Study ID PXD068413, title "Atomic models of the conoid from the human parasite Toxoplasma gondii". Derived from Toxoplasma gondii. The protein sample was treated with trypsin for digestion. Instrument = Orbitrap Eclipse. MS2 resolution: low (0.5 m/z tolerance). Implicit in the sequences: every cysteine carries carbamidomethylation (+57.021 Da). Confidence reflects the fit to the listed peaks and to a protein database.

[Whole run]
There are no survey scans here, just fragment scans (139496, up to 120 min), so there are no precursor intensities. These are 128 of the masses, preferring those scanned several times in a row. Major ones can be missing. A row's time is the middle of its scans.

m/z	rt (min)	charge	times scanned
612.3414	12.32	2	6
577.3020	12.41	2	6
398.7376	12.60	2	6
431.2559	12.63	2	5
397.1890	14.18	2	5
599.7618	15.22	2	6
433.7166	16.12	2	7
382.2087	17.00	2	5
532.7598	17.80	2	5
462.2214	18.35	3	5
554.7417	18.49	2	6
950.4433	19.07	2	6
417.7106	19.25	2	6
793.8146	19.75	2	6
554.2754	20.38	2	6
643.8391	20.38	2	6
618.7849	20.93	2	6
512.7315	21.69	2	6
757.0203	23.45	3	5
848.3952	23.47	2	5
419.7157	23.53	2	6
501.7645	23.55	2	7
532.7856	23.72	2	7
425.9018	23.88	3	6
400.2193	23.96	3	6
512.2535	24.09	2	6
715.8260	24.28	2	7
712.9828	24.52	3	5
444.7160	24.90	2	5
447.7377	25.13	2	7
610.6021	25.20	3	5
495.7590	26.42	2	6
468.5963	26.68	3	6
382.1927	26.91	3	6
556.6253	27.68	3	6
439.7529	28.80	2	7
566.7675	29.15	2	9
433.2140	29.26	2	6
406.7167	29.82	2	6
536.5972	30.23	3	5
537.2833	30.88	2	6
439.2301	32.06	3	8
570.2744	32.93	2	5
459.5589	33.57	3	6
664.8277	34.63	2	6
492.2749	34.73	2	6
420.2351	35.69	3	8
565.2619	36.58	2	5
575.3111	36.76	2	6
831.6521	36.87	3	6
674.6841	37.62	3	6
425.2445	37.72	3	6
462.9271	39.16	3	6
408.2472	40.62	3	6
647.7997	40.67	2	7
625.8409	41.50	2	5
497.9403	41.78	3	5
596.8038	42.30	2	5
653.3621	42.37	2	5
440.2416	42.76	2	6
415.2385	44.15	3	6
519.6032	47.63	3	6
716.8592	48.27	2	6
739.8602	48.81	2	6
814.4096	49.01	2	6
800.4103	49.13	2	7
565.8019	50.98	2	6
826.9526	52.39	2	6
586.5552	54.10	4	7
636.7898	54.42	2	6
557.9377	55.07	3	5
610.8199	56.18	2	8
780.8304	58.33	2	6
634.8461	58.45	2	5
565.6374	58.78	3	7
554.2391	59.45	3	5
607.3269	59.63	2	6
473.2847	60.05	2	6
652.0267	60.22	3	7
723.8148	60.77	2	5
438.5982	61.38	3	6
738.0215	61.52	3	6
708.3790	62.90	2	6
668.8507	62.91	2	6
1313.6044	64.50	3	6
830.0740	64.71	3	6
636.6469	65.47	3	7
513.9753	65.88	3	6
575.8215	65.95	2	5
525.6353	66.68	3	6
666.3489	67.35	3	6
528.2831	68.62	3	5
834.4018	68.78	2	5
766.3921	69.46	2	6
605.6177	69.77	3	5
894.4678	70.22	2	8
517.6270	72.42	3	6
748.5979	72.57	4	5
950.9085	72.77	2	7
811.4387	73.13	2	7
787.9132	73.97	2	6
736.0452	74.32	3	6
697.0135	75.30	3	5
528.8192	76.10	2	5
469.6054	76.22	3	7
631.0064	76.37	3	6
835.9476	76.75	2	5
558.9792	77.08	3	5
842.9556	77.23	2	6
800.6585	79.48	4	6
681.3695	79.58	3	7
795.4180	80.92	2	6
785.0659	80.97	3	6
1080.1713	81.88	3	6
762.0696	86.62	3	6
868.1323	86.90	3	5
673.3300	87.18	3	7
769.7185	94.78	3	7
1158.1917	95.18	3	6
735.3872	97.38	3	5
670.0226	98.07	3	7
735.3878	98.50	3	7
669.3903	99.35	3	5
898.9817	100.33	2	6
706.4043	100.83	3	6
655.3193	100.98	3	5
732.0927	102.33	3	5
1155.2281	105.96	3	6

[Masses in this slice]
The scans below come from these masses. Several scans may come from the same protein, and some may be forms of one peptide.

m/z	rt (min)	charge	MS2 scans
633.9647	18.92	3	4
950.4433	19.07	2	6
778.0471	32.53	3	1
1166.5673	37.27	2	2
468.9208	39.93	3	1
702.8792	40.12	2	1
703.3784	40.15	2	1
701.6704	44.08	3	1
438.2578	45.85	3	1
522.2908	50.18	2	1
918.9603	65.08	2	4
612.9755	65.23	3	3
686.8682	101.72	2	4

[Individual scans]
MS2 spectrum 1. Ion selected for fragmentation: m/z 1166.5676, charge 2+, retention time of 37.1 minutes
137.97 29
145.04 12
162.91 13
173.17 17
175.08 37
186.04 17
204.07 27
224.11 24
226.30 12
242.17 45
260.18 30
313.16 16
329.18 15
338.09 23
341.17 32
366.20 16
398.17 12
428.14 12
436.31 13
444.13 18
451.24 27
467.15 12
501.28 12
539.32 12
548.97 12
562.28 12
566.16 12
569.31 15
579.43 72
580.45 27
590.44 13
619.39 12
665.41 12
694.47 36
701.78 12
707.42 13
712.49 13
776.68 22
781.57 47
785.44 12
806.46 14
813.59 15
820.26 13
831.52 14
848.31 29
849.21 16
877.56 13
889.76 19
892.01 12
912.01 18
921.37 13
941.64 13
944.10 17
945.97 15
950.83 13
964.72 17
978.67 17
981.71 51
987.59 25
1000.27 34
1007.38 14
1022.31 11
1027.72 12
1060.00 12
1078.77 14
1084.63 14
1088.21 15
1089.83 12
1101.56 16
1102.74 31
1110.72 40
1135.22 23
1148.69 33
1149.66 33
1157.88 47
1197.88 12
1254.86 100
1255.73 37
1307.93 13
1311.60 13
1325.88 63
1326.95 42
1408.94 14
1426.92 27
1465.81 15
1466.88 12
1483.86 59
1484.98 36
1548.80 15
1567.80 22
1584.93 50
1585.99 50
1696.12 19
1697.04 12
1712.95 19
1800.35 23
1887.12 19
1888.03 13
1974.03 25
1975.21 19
Putative peptide: ASTVSSSQTGTAGSESISDKIYR
Reliability: near certain
From: Uncharacterized protein (TGRH88_067080, A0A7J6K249)
Annotated peaks: 175.08 = y1, 242.17 = b3-H2O, 260.18 = b3, 338.09 = y2, 341.17 = b4-H2O, 451.24 = y3, 579.43 = y4, 580.45 = y4 isotope, 694.47 = y5, 781.57 = y6, 831.52 = b9-H2O, 877.56 = y7-NH3, 944.10 = y18++, 964.72 = y8-NH3, 981.71 = y8, 987.59 = y19++, 1078.77 = b12 or y21-H2O++, 1110.72 = y9, 1157.88 = prec-H2O++, 1197.88 = y10, 1254.86 = y11, 1255.73 = y11 isotope, 1325.88 = y12, 1326.95 = y12 isotope, 1426.92 = y13, 1465.81 = y14-H2O, 1466.88 = y14-H2O isotope, 1483.86 = y14, 1484.98 = y14 isotope, 1567.80 = y15-NH3, 1584.93 = y15, 1585.99 = y15 isotope, 1712.95 = y16, 1887.12 = y18, 1888.03 = y18 isotope, 1974.03 = y19, 1975.21 = y19 isotope

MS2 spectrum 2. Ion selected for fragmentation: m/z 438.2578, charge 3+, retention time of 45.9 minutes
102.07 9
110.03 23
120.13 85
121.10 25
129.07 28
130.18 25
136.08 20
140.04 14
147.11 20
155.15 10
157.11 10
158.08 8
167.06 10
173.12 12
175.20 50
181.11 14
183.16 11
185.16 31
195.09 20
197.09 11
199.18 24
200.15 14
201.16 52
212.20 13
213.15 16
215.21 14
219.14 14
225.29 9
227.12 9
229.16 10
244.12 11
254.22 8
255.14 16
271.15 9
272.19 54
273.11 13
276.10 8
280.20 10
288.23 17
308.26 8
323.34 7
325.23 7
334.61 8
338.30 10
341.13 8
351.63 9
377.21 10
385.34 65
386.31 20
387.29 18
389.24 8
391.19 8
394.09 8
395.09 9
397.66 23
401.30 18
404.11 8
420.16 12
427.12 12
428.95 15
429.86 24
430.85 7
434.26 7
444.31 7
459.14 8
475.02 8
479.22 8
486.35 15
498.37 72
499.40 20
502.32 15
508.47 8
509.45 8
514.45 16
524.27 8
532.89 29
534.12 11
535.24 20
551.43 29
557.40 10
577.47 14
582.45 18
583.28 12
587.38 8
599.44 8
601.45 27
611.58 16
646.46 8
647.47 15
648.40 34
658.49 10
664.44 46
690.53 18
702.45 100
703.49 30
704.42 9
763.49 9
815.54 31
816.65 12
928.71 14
Putative peptide: LRESTDLLIPR
Reliability: near certain
From: Histone H3 centromeric CENH3 (TGME49_225410, S8EXE0)
Annotated peaks: 175.20 = y1, 254.22 = y2-H2O, 272.19 = y2, 385.34 = y3, 386.31 = y3 isotope, 486.35 = b4, 498.37 = y4, 499.40 = y4 isotope, 587.38 = b5, 611.58 = y5, 702.45 = b6, 703.49 = b6 isotope, 815.54 = b7, 816.65 = b7 isotope

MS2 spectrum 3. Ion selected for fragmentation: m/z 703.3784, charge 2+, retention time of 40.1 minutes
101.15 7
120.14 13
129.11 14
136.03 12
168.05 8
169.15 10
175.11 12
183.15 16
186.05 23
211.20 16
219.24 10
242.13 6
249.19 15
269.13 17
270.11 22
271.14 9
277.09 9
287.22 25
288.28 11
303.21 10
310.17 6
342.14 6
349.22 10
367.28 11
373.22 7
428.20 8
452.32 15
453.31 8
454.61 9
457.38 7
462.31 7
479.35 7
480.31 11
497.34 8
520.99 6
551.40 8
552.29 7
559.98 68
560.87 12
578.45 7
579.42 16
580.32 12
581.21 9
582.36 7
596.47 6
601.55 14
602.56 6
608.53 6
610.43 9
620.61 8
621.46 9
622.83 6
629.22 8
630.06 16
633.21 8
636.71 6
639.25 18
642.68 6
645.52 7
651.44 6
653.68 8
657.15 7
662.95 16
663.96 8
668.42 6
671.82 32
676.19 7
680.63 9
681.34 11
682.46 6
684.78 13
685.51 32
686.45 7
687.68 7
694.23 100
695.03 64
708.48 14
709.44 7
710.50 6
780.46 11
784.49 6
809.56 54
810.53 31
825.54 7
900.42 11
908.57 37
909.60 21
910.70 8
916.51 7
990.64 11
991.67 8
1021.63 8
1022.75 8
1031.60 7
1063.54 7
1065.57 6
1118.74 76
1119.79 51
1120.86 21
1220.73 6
Putative peptide: QGTPLVTEFERK at M+1
Reliability: near certain
From: Uncharacterized protein (TGRH88_067080, A0A7J6K249)
Annotated peaks: 101.15 = a1, 120.14 = imm. F, 129.11 = y1-H2O, 169.15 = b2-NH3, 186.05 = b2, 269.13 = b3-H2O, 270.11 = b3-NH3, 287.22 = b3, 303.21 = y2, 367.28 = b4-NH3, 479.35 = b5-H2O, 480.31 = b5-NH3, 497.34 = b5, 559.98 = y9++, 578.45 = b6-H2O, 579.42 = y4, 596.47 = b6, 610.43 = y10++, 630.06 = b11++ or y11-H2O++, 694.23 = prec-H2O++, 708.48 = y5, 709.44 = y5 isotope, 809.56 = y6, 810.53 = y6 isotope, 908.57 = y7, 909.60 = y7 isotope, 1021.63 = y8, 1118.74 = y9, 1119.79 = y9 isotope

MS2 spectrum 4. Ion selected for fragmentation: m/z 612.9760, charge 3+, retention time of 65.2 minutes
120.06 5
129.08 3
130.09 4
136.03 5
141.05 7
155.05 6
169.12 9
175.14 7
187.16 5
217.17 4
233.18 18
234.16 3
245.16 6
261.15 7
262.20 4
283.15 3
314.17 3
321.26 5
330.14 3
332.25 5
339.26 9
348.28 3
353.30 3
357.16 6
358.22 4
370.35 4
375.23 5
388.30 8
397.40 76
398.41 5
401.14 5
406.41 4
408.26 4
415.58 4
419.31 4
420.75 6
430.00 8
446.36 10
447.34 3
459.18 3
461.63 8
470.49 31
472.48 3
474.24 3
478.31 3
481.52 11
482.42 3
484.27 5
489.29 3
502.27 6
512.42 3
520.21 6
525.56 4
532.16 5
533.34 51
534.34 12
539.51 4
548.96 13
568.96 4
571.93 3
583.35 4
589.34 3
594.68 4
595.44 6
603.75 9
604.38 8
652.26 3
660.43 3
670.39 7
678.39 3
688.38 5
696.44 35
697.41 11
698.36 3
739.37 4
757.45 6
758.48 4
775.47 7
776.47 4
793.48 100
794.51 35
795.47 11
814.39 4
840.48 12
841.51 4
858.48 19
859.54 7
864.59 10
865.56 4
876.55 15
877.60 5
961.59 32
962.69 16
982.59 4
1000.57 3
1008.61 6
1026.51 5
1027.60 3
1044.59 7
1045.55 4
Putative peptide: GPTTPFSSTPAPYSAISR
Reliability: near certain
From: Uncharacterized protein (TGRH88_067080, A0A7J6K249)
Annotated peaks: 120.06 = imm. F, 175.14 = y1, 339.26 = b4-H2O, 375.23 = y3, 397.40 = y7++, 430.00 = b9-H2O++, 446.36 = y4, 447.34 = y4 isotope, 481.52 = y9++, 533.34 = y5, 534.34 = y5 isotope, 583.35 = b6-H2O, 670.39 = b7-H2O, 678.39 = y6-H2O, 688.38 = b7, 696.44 = y6, 697.41 = y6 isotope, 757.45 = b8-H2O, 793.48 = y7, 794.51 = y7 isotope, 858.48 = b9-H2O, 859.54 = b9-H2O isotope, 864.59 = y8, 865.56 = y8 isotope, 876.55 = b9, 877.60 = b9 isotope, 961.59 = y9, 962.69 = y9 isotope, 1044.59 = b11

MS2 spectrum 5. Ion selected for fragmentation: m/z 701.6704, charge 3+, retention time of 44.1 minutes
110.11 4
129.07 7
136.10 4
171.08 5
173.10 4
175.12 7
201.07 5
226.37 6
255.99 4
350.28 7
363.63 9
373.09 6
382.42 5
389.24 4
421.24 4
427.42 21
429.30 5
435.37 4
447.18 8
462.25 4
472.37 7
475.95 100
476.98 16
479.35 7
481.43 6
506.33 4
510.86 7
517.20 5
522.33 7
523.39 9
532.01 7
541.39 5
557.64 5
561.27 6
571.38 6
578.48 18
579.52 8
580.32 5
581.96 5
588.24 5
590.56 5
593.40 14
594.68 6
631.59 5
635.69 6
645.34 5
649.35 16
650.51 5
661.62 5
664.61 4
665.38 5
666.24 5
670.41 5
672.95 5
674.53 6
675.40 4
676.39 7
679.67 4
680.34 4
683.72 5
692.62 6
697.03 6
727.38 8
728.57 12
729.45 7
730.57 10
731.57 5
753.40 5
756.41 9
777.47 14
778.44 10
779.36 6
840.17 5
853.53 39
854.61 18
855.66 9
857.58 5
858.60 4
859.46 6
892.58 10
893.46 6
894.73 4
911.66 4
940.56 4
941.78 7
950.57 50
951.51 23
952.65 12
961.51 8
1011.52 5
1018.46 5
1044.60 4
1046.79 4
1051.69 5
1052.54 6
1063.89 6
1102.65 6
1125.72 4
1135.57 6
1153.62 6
Putative peptide: LVHEVAQDCTPPYASPYR
Reliability: near certain
From: Histone H3 centromeric CENH3 (TGME49_225410, S8EXE0)
Annotated peaks: 110.11 = imm. H, 136.10 = imm. Y, 175.12 = y1, 350.28 = b3, 427.42 = y7++, 435.37 = y3, 447.18 = b8++, 475.95 = y8++, 479.35 = b4, 522.33 = y4, 578.48 = b5, 579.52 = b5 isotope, 593.40 = y5, 649.35 = b6, 650.51 = b6 isotope, 756.41 = y6, 777.47 = b7, 853.53 = y7, 854.61 = y7 isotope, 892.58 = b8, 893.46 = b8 isotope, 950.57 = y8, 951.51 = y8 isotope, 1051.69 = y9, 1052.54 = b9, 1153.62 = b10

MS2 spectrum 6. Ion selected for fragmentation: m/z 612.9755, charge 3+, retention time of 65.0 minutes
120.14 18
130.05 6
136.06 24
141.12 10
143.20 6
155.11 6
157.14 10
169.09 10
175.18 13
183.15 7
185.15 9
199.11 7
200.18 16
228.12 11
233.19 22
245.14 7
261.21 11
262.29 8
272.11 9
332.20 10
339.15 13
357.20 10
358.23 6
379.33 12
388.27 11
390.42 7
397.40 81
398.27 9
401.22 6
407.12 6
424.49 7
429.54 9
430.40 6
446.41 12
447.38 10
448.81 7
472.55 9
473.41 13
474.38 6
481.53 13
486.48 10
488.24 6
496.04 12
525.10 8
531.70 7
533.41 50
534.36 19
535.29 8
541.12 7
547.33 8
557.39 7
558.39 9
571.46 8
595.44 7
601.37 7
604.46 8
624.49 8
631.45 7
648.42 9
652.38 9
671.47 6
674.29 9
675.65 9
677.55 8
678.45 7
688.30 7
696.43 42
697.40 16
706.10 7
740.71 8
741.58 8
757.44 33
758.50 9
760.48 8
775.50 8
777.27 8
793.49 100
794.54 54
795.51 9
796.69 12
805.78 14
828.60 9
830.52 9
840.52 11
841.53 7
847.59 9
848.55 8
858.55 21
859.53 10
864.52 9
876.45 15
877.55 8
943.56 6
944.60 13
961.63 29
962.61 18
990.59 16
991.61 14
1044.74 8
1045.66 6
The same precursor as scan 4 and at about the same time. Recurring here: that scan's y4, y5, y6, y7, y7++, y8, y9 and y9++.
Putative peptide: GPTTPFSSTPAPYSAISR
Reliability: near certain
From: Uncharacterized protein (TGRH88_067080, A0A7J6K249)
Annotated peaks: 120.14 = imm. F, 136.06 = imm. Y, 155.11 = b2, 157.14 = y1-H2O, 175.18 = y1, 245.14 = y2-NH3, 357.20 = b4, 397.40 = y7++, 446.41 = y4, 481.53 = y9++, 533.41 = y5, 534.36 = y5 isotope, 571.46 = b12++, 601.37 = b6, 688.30 = b7, 696.43 = y6, 697.40 = y6 isotope, 757.44 = b8-H2O, 758.50 = b8-H2O isotope, 793.49 = y7, 794.54 = y7 isotope, 864.52 = y8, 876.45 = b9, 877.55 = b9 isotope, 943.56 = y9-H2O, 961.63 = y9, 962.61 = y9 isotope

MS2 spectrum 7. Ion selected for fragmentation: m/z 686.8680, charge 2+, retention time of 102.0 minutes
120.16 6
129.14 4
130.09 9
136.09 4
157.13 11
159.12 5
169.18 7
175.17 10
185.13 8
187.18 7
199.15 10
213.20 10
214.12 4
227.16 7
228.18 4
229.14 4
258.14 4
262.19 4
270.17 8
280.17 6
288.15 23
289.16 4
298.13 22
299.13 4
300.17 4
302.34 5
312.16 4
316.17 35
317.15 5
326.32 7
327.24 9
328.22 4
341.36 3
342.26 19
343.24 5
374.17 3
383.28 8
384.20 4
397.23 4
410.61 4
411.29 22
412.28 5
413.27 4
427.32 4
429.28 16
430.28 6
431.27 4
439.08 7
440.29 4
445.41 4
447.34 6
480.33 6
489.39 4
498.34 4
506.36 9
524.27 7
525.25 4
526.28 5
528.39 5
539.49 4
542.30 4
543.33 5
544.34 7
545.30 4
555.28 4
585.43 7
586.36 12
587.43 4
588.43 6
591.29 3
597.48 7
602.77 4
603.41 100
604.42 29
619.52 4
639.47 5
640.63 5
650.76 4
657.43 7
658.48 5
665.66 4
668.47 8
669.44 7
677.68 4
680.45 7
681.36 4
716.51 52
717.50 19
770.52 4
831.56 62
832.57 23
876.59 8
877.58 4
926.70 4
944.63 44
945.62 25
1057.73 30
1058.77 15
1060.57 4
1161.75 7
Putative peptide: EWLLDLPPFSR
Reliability: near certain
From: Uncharacterized protein (TGRH88_067080, A0A7J6K249)
Annotated peaks: 120.16 = imm. F, 157.13 = y1-H2O, 159.12 = imm. W, 175.17 = y1, 262.19 = y2, 288.15 = a2, 298.13 = b2-H2O, 316.17 = b2, 411.29 = b3-H2O, 429.28 = b3, 430.28 = b3 isotope, 489.39 = y4-NH3, 506.36 = y4, 542.30 = b4, 585.43 = y5-H2O, 586.36 = y5-NH3, 587.43 = y5-NH3 isotope, 603.41 = y5, 604.42 = y5 isotope, 639.47 = b5-H2O, 657.43 = b5, 716.51 = y6, 717.50 = y6 isotope, 770.52 = b6, 831.56 = y7, 832.57 = y7 isotope, 944.63 = y8, 945.62 = y8 isotope, 1057.73 = y9, 1058.77 = y9 isotope

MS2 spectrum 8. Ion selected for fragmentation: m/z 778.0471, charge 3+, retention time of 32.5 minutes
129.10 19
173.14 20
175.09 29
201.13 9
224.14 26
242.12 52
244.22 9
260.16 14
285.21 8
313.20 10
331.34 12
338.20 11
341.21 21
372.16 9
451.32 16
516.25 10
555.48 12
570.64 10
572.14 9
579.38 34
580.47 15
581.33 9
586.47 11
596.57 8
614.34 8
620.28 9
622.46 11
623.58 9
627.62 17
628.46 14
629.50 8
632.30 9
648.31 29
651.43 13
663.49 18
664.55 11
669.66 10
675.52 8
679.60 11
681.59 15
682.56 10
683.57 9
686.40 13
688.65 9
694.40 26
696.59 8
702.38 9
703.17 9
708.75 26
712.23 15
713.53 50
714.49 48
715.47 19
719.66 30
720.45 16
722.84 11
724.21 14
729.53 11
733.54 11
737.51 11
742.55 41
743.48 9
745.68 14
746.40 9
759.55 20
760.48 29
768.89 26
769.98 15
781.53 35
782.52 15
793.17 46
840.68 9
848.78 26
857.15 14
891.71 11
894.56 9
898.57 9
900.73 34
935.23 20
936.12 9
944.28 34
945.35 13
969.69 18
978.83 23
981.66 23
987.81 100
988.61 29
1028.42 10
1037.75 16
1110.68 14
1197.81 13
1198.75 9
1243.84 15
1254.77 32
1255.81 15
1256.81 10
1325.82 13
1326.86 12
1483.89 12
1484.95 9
The same neutral mass as scan 1, at another charge, but 5 min earlier. Recurring here: that scan's y8, y9, y10, y11, y12, y14, y18++ and y19++.
Putative peptide: ASTVSSSQTGTAGSESISDKIYR
Reliability: near certain
From: Uncharacterized protein (TGRH88_067080, A0A7J6K249)
Annotated peaks: 175.09 = y1, 242.12 = b3-H2O, 260.16 = b3, 338.20 = y2, 341.21 = b4-H2O, 451.32 = y3, 579.38 = y4, 580.47 = y4 isotope, 620.28 = b7, 663.49 = y12++, 694.40 = y5, 713.53 = y13++, 742.55 = y14++, 781.53 = y6, 782.52 = y6 isotope, 793.17 = y15++, 857.15 = y16++, 894.56 = y7, 900.73 = y17++, 944.28 = y18++, 981.66 = y8, 987.81 = y19++, 1110.68 = y9, 1197.81 = y10, 1198.75 = y10 isotope, 1254.77 = y11, 1255.81 = y11 isotope, 1325.82 = y12, 1326.86 = y12 isotope, 1483.89 = y14, 1484.95 = y14 isotope

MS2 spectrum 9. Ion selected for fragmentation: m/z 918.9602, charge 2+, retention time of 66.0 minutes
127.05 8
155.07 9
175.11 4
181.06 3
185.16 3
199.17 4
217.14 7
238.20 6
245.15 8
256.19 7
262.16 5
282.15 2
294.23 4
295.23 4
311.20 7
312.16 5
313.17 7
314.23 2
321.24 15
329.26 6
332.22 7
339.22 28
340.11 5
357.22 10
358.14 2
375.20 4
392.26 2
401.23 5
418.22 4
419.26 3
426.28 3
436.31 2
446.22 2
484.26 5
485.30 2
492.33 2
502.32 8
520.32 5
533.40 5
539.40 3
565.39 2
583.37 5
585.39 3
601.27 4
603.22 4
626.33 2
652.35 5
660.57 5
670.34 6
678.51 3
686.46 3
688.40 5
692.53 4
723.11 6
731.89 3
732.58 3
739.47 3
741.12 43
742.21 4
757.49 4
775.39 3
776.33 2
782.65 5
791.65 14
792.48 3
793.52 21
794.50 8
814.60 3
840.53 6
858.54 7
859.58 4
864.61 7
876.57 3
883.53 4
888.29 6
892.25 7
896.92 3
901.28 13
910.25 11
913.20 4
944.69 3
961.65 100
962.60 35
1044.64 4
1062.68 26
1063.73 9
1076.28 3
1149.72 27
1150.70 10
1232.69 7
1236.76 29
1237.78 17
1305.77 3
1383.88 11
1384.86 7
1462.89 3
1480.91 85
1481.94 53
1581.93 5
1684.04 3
The same neutral mass as scan 4, at another charge. The peaks in common include scan 4's b7, b9, y1, y3, y5, y7, y8 and y9.
Putative peptide: GPTTPFSSTPAPYSAISR
Reliability: near certain
From: Uncharacterized protein (TGRH88_067080, A0A7J6K249)
Annotated peaks: 155.07 = b2, 175.11 = y1, 238.20 = b3-H2O, 245.15 = y2-NH3, 256.19 = b3, 262.16 = y2, 329.26 = a4, 339.22 = b4-H2O, 357.22 = b4, 358.14 = b4 isotope, 375.20 = y3, 426.28 = a5, 436.31 = b5-H2O, 533.40 = y5, 583.37 = b6-H2O, 670.34 = b7-H2O, 678.51 = y6-H2O, 688.40 = b7, 692.53 = y13++, 741.12 = y14++, 757.49 = b8-H2O, 775.39 = b8, 791.65 = y15++, 793.52 = y7, 794.50 = y7 isotope, 858.54 = b9-H2O, 859.58 = b9-H2O isotope, 864.61 = y8, 876.57 = b9, 910.25 = prec-H2O++, 944.69 = y9-NH3, 961.65 = y9, 962.60 = y9 isotope, 1062.68 = y10, 1063.73 = y10 isotope, 1149.72 = y11, 1150.70 = y11 isotope, 1236.76 = y12, 1237.78 = y12 isotope, 1383.88 = y13, 1384.86 = y13 isotope, 1480.91 = y14, 1481.94 = y14 isotope, 1581.93 = y15

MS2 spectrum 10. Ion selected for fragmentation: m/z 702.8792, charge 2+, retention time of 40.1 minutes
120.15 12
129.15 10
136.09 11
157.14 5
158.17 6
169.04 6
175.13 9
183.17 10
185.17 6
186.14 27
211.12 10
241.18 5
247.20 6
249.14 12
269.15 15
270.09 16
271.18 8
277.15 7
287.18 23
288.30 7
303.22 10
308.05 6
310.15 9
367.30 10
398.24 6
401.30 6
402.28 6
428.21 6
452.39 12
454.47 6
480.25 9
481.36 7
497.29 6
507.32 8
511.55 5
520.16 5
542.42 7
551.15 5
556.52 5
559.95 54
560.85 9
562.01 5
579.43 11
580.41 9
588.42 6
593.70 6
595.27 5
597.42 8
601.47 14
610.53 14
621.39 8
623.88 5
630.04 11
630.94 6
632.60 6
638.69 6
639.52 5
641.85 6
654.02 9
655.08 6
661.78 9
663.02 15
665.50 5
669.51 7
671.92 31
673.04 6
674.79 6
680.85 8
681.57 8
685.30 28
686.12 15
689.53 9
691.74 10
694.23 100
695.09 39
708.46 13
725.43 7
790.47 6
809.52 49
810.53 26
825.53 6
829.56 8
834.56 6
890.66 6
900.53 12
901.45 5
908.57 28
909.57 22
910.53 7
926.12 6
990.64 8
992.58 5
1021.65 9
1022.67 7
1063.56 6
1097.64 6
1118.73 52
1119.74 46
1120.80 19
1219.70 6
Putative peptide: QGTPLVTEFERK
Reliability: near certain
From: Uncharacterized protein (TGRH88_067080, A0A7J6K249)
Annotated peaks: 120.15 = imm. F, 129.15 = y1-H2O, 158.17 = a2, 186.14 = b2, 269.15 = b3-H2O, 270.09 = b3-NH3, 287.18 = b3, 303.22 = y2, 367.30 = b4-NH3, 480.25 = b5-NH3, 497.29 = b5, 559.95 = y9++, 579.43 = y4, 610.53 = y10++, 630.04 = b11++ or y11-H2O++, 669.51 = a7, 694.23 = prec-H2O++, 708.46 = y5, 809.52 = y6, 810.53 = y6 isotope, 908.57 = y7, 1021.65 = y8, 1022.67 = y8 isotope, 1118.73 = y9, 1119.74 = y9 isotope, 1219.70 = y10

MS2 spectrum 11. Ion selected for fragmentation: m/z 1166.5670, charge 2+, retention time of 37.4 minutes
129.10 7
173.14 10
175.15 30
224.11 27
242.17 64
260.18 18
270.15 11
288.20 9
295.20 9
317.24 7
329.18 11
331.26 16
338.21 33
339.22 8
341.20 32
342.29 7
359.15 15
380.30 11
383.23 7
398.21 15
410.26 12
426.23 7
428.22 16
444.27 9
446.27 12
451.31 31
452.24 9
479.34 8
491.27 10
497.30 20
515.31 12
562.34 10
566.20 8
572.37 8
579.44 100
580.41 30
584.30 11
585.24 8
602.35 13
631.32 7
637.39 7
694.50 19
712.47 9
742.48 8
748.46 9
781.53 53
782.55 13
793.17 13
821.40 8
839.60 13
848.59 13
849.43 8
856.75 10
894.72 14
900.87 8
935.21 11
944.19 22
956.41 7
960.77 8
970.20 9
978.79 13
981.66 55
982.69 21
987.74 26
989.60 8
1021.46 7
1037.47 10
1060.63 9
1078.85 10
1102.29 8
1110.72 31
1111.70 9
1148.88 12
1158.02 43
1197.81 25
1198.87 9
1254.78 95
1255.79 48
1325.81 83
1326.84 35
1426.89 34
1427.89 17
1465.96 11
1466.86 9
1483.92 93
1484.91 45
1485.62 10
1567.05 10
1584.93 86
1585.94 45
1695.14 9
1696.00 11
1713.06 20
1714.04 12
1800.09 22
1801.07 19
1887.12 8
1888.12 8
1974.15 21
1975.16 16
The same neutral mass as scan 8, at another charge, but 5 min later. Shared peaks include that scan's y11, y12, y14, y14++, y15++, y17++, y18++ and y19++.
Putative peptide: ASTVSSSQTGTAGSESISDKIYR
Reliability: near certain
From: Uncharacterized protein (TGRH88_067080, A0A7J6K249)
Annotated peaks: 175.15 = y1, 242.17 = b3-H2O, 260.18 = b3, 331.26 = a4, 338.21 = y2, 446.27 = b5, 451.31 = y3, 452.24 = y3 isotope, 515.31 = b6-H2O, 579.44 = y4, 580.41 = y4 isotope, 602.35 = b7-H2O, 694.50 = y5, 742.48 = y14++, 748.46 = b8, 781.53 = y6, 782.55 = y6 isotope, 793.17 = y15++, 821.40 = a9, 894.72 = y7, 900.87 = y17++, 935.21 = y18-H2O++, 944.19 = y18++, 978.79 = y19-H2O++, 981.66 = y8, 982.69 = y8 isotope, 987.74 = y19++, 989.60 = b11-H2O, 1060.63 = b12-H2O, 1110.72 = y9, 1111.70 = y9 isotope, 1158.02 = prec-H2O++, 1197.81 = y10, 1198.87 = y10 isotope, 1254.78 = y11, 1255.79 = y11 isotope, 1325.81 = y12, 1326.84 = y12 isotope, 1426.89 = y13, 1427.89 = y13 isotope, 1483.92 = y14, 1484.91 = y14 isotope, 1584.93 = y15, 1585.94 = y15 isotope, 1713.06 = y16, 1714.04 = y16 isotope, 1800.09 = y17, 1801.07 = y17 isotope, 1887.12 = y18, 1888.12 = y18 isotope, 1974.15 = y19, 1975.16 = y19 isotope

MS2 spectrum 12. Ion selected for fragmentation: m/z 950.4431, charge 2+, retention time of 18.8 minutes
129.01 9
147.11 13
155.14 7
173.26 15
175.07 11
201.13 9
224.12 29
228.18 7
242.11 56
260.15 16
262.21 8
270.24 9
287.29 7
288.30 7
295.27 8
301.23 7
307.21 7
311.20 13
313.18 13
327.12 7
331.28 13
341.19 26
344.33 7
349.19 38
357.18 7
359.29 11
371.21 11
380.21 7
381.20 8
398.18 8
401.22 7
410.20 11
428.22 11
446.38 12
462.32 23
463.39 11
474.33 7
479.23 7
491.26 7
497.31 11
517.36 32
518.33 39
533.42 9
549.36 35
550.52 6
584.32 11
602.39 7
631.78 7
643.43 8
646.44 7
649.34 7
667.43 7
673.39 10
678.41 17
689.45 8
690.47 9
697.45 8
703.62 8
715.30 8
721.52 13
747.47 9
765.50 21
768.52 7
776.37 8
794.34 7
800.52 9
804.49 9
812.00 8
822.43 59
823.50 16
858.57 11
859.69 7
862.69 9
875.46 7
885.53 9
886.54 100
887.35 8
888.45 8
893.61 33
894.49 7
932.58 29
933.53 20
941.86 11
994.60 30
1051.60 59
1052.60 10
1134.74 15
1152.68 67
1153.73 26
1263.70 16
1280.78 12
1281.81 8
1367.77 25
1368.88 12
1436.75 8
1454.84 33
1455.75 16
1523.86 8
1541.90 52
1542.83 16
Relative to scan 11, this peptide measures about 432.25 Da lighter. Recurring here: scan 11's b3 and b5. Moved by the same mass: that scan's y4 to 147.11 (y1 here), y5 to 262.21 (y2 here), y6 to 349.19 (y3 here), y7 to 462.32 (y4 here), y8 to 549.36 (y5 here).
Putative peptide: ASTVSSSQTGTAGSESISDK
Reliability: near certain
From: Uncharacterized protein (TGRH88_067080, A0A7J6K249)
Annotated peaks: 147.11 = y1, 260.15 = b3, 262.21 = y2, 331.28 = a4 or y3-H2O, 349.19 = y3, 359.29 = b4, 446.38 = b5, 462.32 = y4, 517.36 = y11-H2O++, 533.42 = b6, 549.36 = y5, 550.52 = y5 isotope, 602.39 = b7-H2O, 678.41 = y6, 747.47 = y7-H2O, 765.50 = y7, 804.49 = y8-H2O, 812.00 = y17-H2O++, 822.43 = y8, 823.50 = y8 isotope, 862.69 = y18-H2O++, 875.46 = y9-H2O, 893.61 = y9, 894.49 = y9 isotope, 994.60 = y10, 1051.60 = y11, 1052.60 = y11 isotope, 1152.68 = y12, 1153.73 = y12 isotope, 1263.70 = y13-NH3, 1280.78 = y13, 1281.81 = y13 isotope, 1367.77 = y14, 1368.88 = y14 isotope, 1436.75 = y15-H2O, 1454.84 = y15, 1455.75 = y15 isotope, 1523.86 = a17 or y16-H2O, 1541.90 = y16, 1542.83 = y16 isotope

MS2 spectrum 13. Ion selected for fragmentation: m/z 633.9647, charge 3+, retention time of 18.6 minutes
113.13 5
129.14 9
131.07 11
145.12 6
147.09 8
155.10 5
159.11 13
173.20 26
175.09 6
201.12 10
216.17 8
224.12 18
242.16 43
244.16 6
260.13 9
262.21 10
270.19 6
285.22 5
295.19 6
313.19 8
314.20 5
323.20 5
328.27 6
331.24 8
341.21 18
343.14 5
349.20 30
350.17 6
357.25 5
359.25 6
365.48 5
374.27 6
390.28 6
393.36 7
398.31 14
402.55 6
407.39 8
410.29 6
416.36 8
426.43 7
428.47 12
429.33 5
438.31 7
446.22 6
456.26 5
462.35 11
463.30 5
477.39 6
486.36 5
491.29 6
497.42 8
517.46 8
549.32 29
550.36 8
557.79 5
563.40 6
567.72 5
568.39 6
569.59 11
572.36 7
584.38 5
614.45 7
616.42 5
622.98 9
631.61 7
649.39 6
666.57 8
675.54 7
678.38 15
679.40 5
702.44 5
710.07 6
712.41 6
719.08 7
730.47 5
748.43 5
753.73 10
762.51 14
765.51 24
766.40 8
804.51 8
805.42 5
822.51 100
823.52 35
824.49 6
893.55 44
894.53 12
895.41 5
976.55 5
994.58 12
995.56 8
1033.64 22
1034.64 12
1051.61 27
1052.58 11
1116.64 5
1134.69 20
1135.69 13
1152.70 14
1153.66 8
The same neutral mass as scan 12, in a different charge state and at about the same time. Recurring here: that scan's y5, y6, y7, y8, y9, y10, y11 and y12.
Putative peptide: ASTVSSSQTGTAGSESISDK
Reliability: near certain
From: Uncharacterized protein (TGRH88_067080, A0A7J6K249)
Annotated peaks: 129.14 = y1-H2O, 147.09 = y1, 159.11 = b2, 242.16 = b3-H2O, 260.13 = b3, 262.21 = y2, 341.21 = b4-H2O, 349.20 = y3, 350.17 = y3 isotope, 359.25 = b4, 462.35 = y4, 517.46 = y11-H2O++, 549.32 = y5, 550.36 = y5 isotope, 678.38 = y6, 679.40 = y6 isotope, 730.47 = b8-H2O, 762.51 = y16-H2O++, 765.51 = y7, 766.40 = y7 isotope, 804.51 = y8-H2O, 822.51 = y8, 823.52 = y8 isotope, 893.55 = y9, 894.53 = y9 isotope, 976.55 = y10-H2O, 994.58 = y10, 995.56 = y10 isotope, 1051.61 = y11, 1052.58 = y11 isotope, 1152.70 = y12, 1153.66 = y12 isotope

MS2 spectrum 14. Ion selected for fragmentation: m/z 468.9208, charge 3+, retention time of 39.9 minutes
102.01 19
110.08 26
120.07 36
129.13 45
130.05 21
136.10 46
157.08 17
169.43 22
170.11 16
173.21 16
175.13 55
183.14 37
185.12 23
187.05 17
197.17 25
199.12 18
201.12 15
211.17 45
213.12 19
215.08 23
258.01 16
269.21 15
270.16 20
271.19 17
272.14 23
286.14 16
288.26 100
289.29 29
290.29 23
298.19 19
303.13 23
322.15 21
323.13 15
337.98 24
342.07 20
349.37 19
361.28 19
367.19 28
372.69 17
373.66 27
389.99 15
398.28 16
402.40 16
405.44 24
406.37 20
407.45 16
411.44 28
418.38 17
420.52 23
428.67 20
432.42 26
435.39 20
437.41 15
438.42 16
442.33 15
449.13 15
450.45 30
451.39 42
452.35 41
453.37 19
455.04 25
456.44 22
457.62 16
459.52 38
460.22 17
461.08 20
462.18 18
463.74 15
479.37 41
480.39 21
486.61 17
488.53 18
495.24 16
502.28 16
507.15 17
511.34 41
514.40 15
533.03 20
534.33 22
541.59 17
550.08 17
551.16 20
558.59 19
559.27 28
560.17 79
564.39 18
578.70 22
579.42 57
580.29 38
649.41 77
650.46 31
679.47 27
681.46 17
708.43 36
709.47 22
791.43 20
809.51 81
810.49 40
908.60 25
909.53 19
Same neutral mass as scan 10, at another charge and at about the same time. The peaks in common include that scan's y2, y4, y5, y6, y7 and y9++.
Putative peptide: QGTPLVTEFERK
Reliability: near certain
From: Uncharacterized protein (TGRH88_067080, A0A7J6K249)
Annotated peaks: 120.07 = imm. F, 129.13 = y1-H2O, 269.21 = b3-H2O, 303.13 = y2, 349.37 = b7++, 405.44 = y6++, 432.42 = y3, 455.04 = y7++, 479.37 = b5-H2O, 511.34 = y8++, 560.17 = y9++, 579.42 = y4, 708.43 = y5, 709.47 = y5 isotope, 809.51 = y6, 810.49 = y6 isotope, 908.60 = y7

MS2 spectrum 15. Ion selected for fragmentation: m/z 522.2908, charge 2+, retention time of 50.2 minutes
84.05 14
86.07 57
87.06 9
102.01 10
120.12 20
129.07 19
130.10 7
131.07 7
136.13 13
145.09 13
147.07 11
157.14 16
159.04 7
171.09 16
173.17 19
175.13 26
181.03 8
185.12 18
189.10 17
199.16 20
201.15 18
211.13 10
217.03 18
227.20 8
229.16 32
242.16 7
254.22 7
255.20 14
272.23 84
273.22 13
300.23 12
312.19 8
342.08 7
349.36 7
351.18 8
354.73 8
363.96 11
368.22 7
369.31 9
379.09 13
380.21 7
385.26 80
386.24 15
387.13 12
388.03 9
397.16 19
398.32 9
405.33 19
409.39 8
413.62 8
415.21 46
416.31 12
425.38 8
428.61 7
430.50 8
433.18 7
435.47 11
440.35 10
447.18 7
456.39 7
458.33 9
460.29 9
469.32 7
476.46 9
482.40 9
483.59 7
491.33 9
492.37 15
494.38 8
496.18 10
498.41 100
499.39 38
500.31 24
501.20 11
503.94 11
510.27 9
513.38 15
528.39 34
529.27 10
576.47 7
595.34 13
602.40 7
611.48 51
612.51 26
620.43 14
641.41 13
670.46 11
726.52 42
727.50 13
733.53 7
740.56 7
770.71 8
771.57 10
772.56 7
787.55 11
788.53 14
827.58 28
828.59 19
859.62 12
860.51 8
Compared with scan 2, this peptide measures about 269.18 Da lighter. Shared peaks include scan 2's y1, y2, y3, y4 and y5. Moved by the same mass: that scan's b4 to 217.03 (b2 here), b6 to 433.18 (b4 here).
Putative peptide: ESTDLLIPR
Reliability: near certain
From: Histone H3 centromeric CENH3 (TGME49_225410, S8EXE0)
Annotated peaks: 86.07 = imm. L/I, 102.01 = a1, 157.14 = y1-H2O, 175.13 = y1, 189.10 = a2, 199.16 = b2-H2O, 217.03 = b2, 254.22 = y2-H2O, 255.20 = y2-NH3, 272.23 = y2, 300.23 = b3-H2O, 363.96 = y6++, 368.22 = y3-NH3, 385.26 = y3, 386.24 = y3 isotope, 415.21 = b4-H2O, 416.31 = b4-H2O isotope, 433.18 = b4, 498.41 = y4, 499.39 = y4 isotope, 513.38 = prec-H2O++, 611.48 = y5, 612.51 = y5 isotope, 641.41 = b6-H2O, 726.52 = y6, 727.50 = y6 isotope, 827.58 = y7, 828.59 = y7 isotope

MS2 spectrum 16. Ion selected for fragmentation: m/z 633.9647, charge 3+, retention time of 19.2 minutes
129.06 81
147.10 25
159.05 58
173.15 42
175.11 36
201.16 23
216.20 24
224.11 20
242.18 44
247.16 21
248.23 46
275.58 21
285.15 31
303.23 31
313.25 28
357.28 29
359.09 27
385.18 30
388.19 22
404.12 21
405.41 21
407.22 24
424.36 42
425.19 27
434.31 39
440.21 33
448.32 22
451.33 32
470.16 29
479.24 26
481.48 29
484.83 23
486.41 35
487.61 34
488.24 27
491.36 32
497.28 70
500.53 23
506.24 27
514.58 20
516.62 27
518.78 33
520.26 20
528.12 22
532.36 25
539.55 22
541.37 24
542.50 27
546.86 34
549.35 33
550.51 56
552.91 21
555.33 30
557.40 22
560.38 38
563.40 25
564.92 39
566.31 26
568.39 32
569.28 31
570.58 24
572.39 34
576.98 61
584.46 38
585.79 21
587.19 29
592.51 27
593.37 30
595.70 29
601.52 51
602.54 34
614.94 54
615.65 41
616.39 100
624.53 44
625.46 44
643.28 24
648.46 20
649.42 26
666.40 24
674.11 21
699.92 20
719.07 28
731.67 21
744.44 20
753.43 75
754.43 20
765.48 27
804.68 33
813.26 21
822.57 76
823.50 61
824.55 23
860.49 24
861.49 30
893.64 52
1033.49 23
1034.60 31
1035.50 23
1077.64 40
The same precursor as scan 13. Recurring here: scan 13's b2, y1, y5, y7, y8 and y9.
Putative peptide: ASTVSSSQTGTAGSESISDK
Reliability: near certain
From: Uncharacterized protein (TGRH88_067080, A0A7J6K249)
Annotated peaks: 147.10 = y1, 159.05 = b2, 532.36 = y5-NH3, 549.35 = y5, 568.39 = b13++, 576.98 = y12++, 765.48 = y7, 822.57 = y8, 893.64 = y9

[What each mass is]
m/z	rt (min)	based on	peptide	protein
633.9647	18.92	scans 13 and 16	ASTVSSSQTGTAGSESISDK	Uncharacterized protein (A0A7J6K249)
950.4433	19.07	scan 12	ASTVSSSQTGTAGSESISDK	Uncharacterized protein (A0A7J6K249)
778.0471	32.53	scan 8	ASTVSSSQTGTAGSESISDKIYR	Uncharacterized protein (A0A7J6K249)
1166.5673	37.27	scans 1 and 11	ASTVSSSQTGTAGSESISDKIYR	Uncharacterized protein (A0A7J6K249)
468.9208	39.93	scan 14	QGTPLVTEFERK	Uncharacterized protein (A0A7J6K249)
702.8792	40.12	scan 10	QGTPLVTEFERK	Uncharacterized protein (A0A7J6K249)
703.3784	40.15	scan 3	QGTPLVTEFERK at M+1	Uncharacterized protein (A0A7J6K249)
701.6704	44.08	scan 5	LVHEVAQDCTPPYASPYR	Histone H3 centromeric CENH3 (S8EXE0)
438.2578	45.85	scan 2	LRESTDLLIPR	Histone H3 centromeric CENH3 (S8EXE0)
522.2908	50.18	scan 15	ESTDLLIPR	Histone H3 centromeric CENH3 (S8EXE0)
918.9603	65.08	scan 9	GPTTPFSSTPAPYSAISR	Uncharacterized protein (A0A7J6K249)
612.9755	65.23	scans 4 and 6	GPTTPFSSTPAPYSAISR	Uncharacterized protein (A0A7J6K249)
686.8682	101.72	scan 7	EWLLDLPPFSR	Uncharacterized protein (A0A7J6K249)

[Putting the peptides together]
- Scans 1, 3, 4, 6, 7, 8, 9, 10, 11, 12, 13, 14 and 16: 5 peptides of Uncharacterized protein (TGRH88_067080, A0A7J6K249). These scans cover residues 32-72 and 88-110 of its 220 residues.
- Scans 2, 5 and 15: 3 peptides of Histone H3 centromeric CENH3 (TGME49_225410, S8EXE0). These scans cover residues 130-140 and 146-163 of its 216 residues.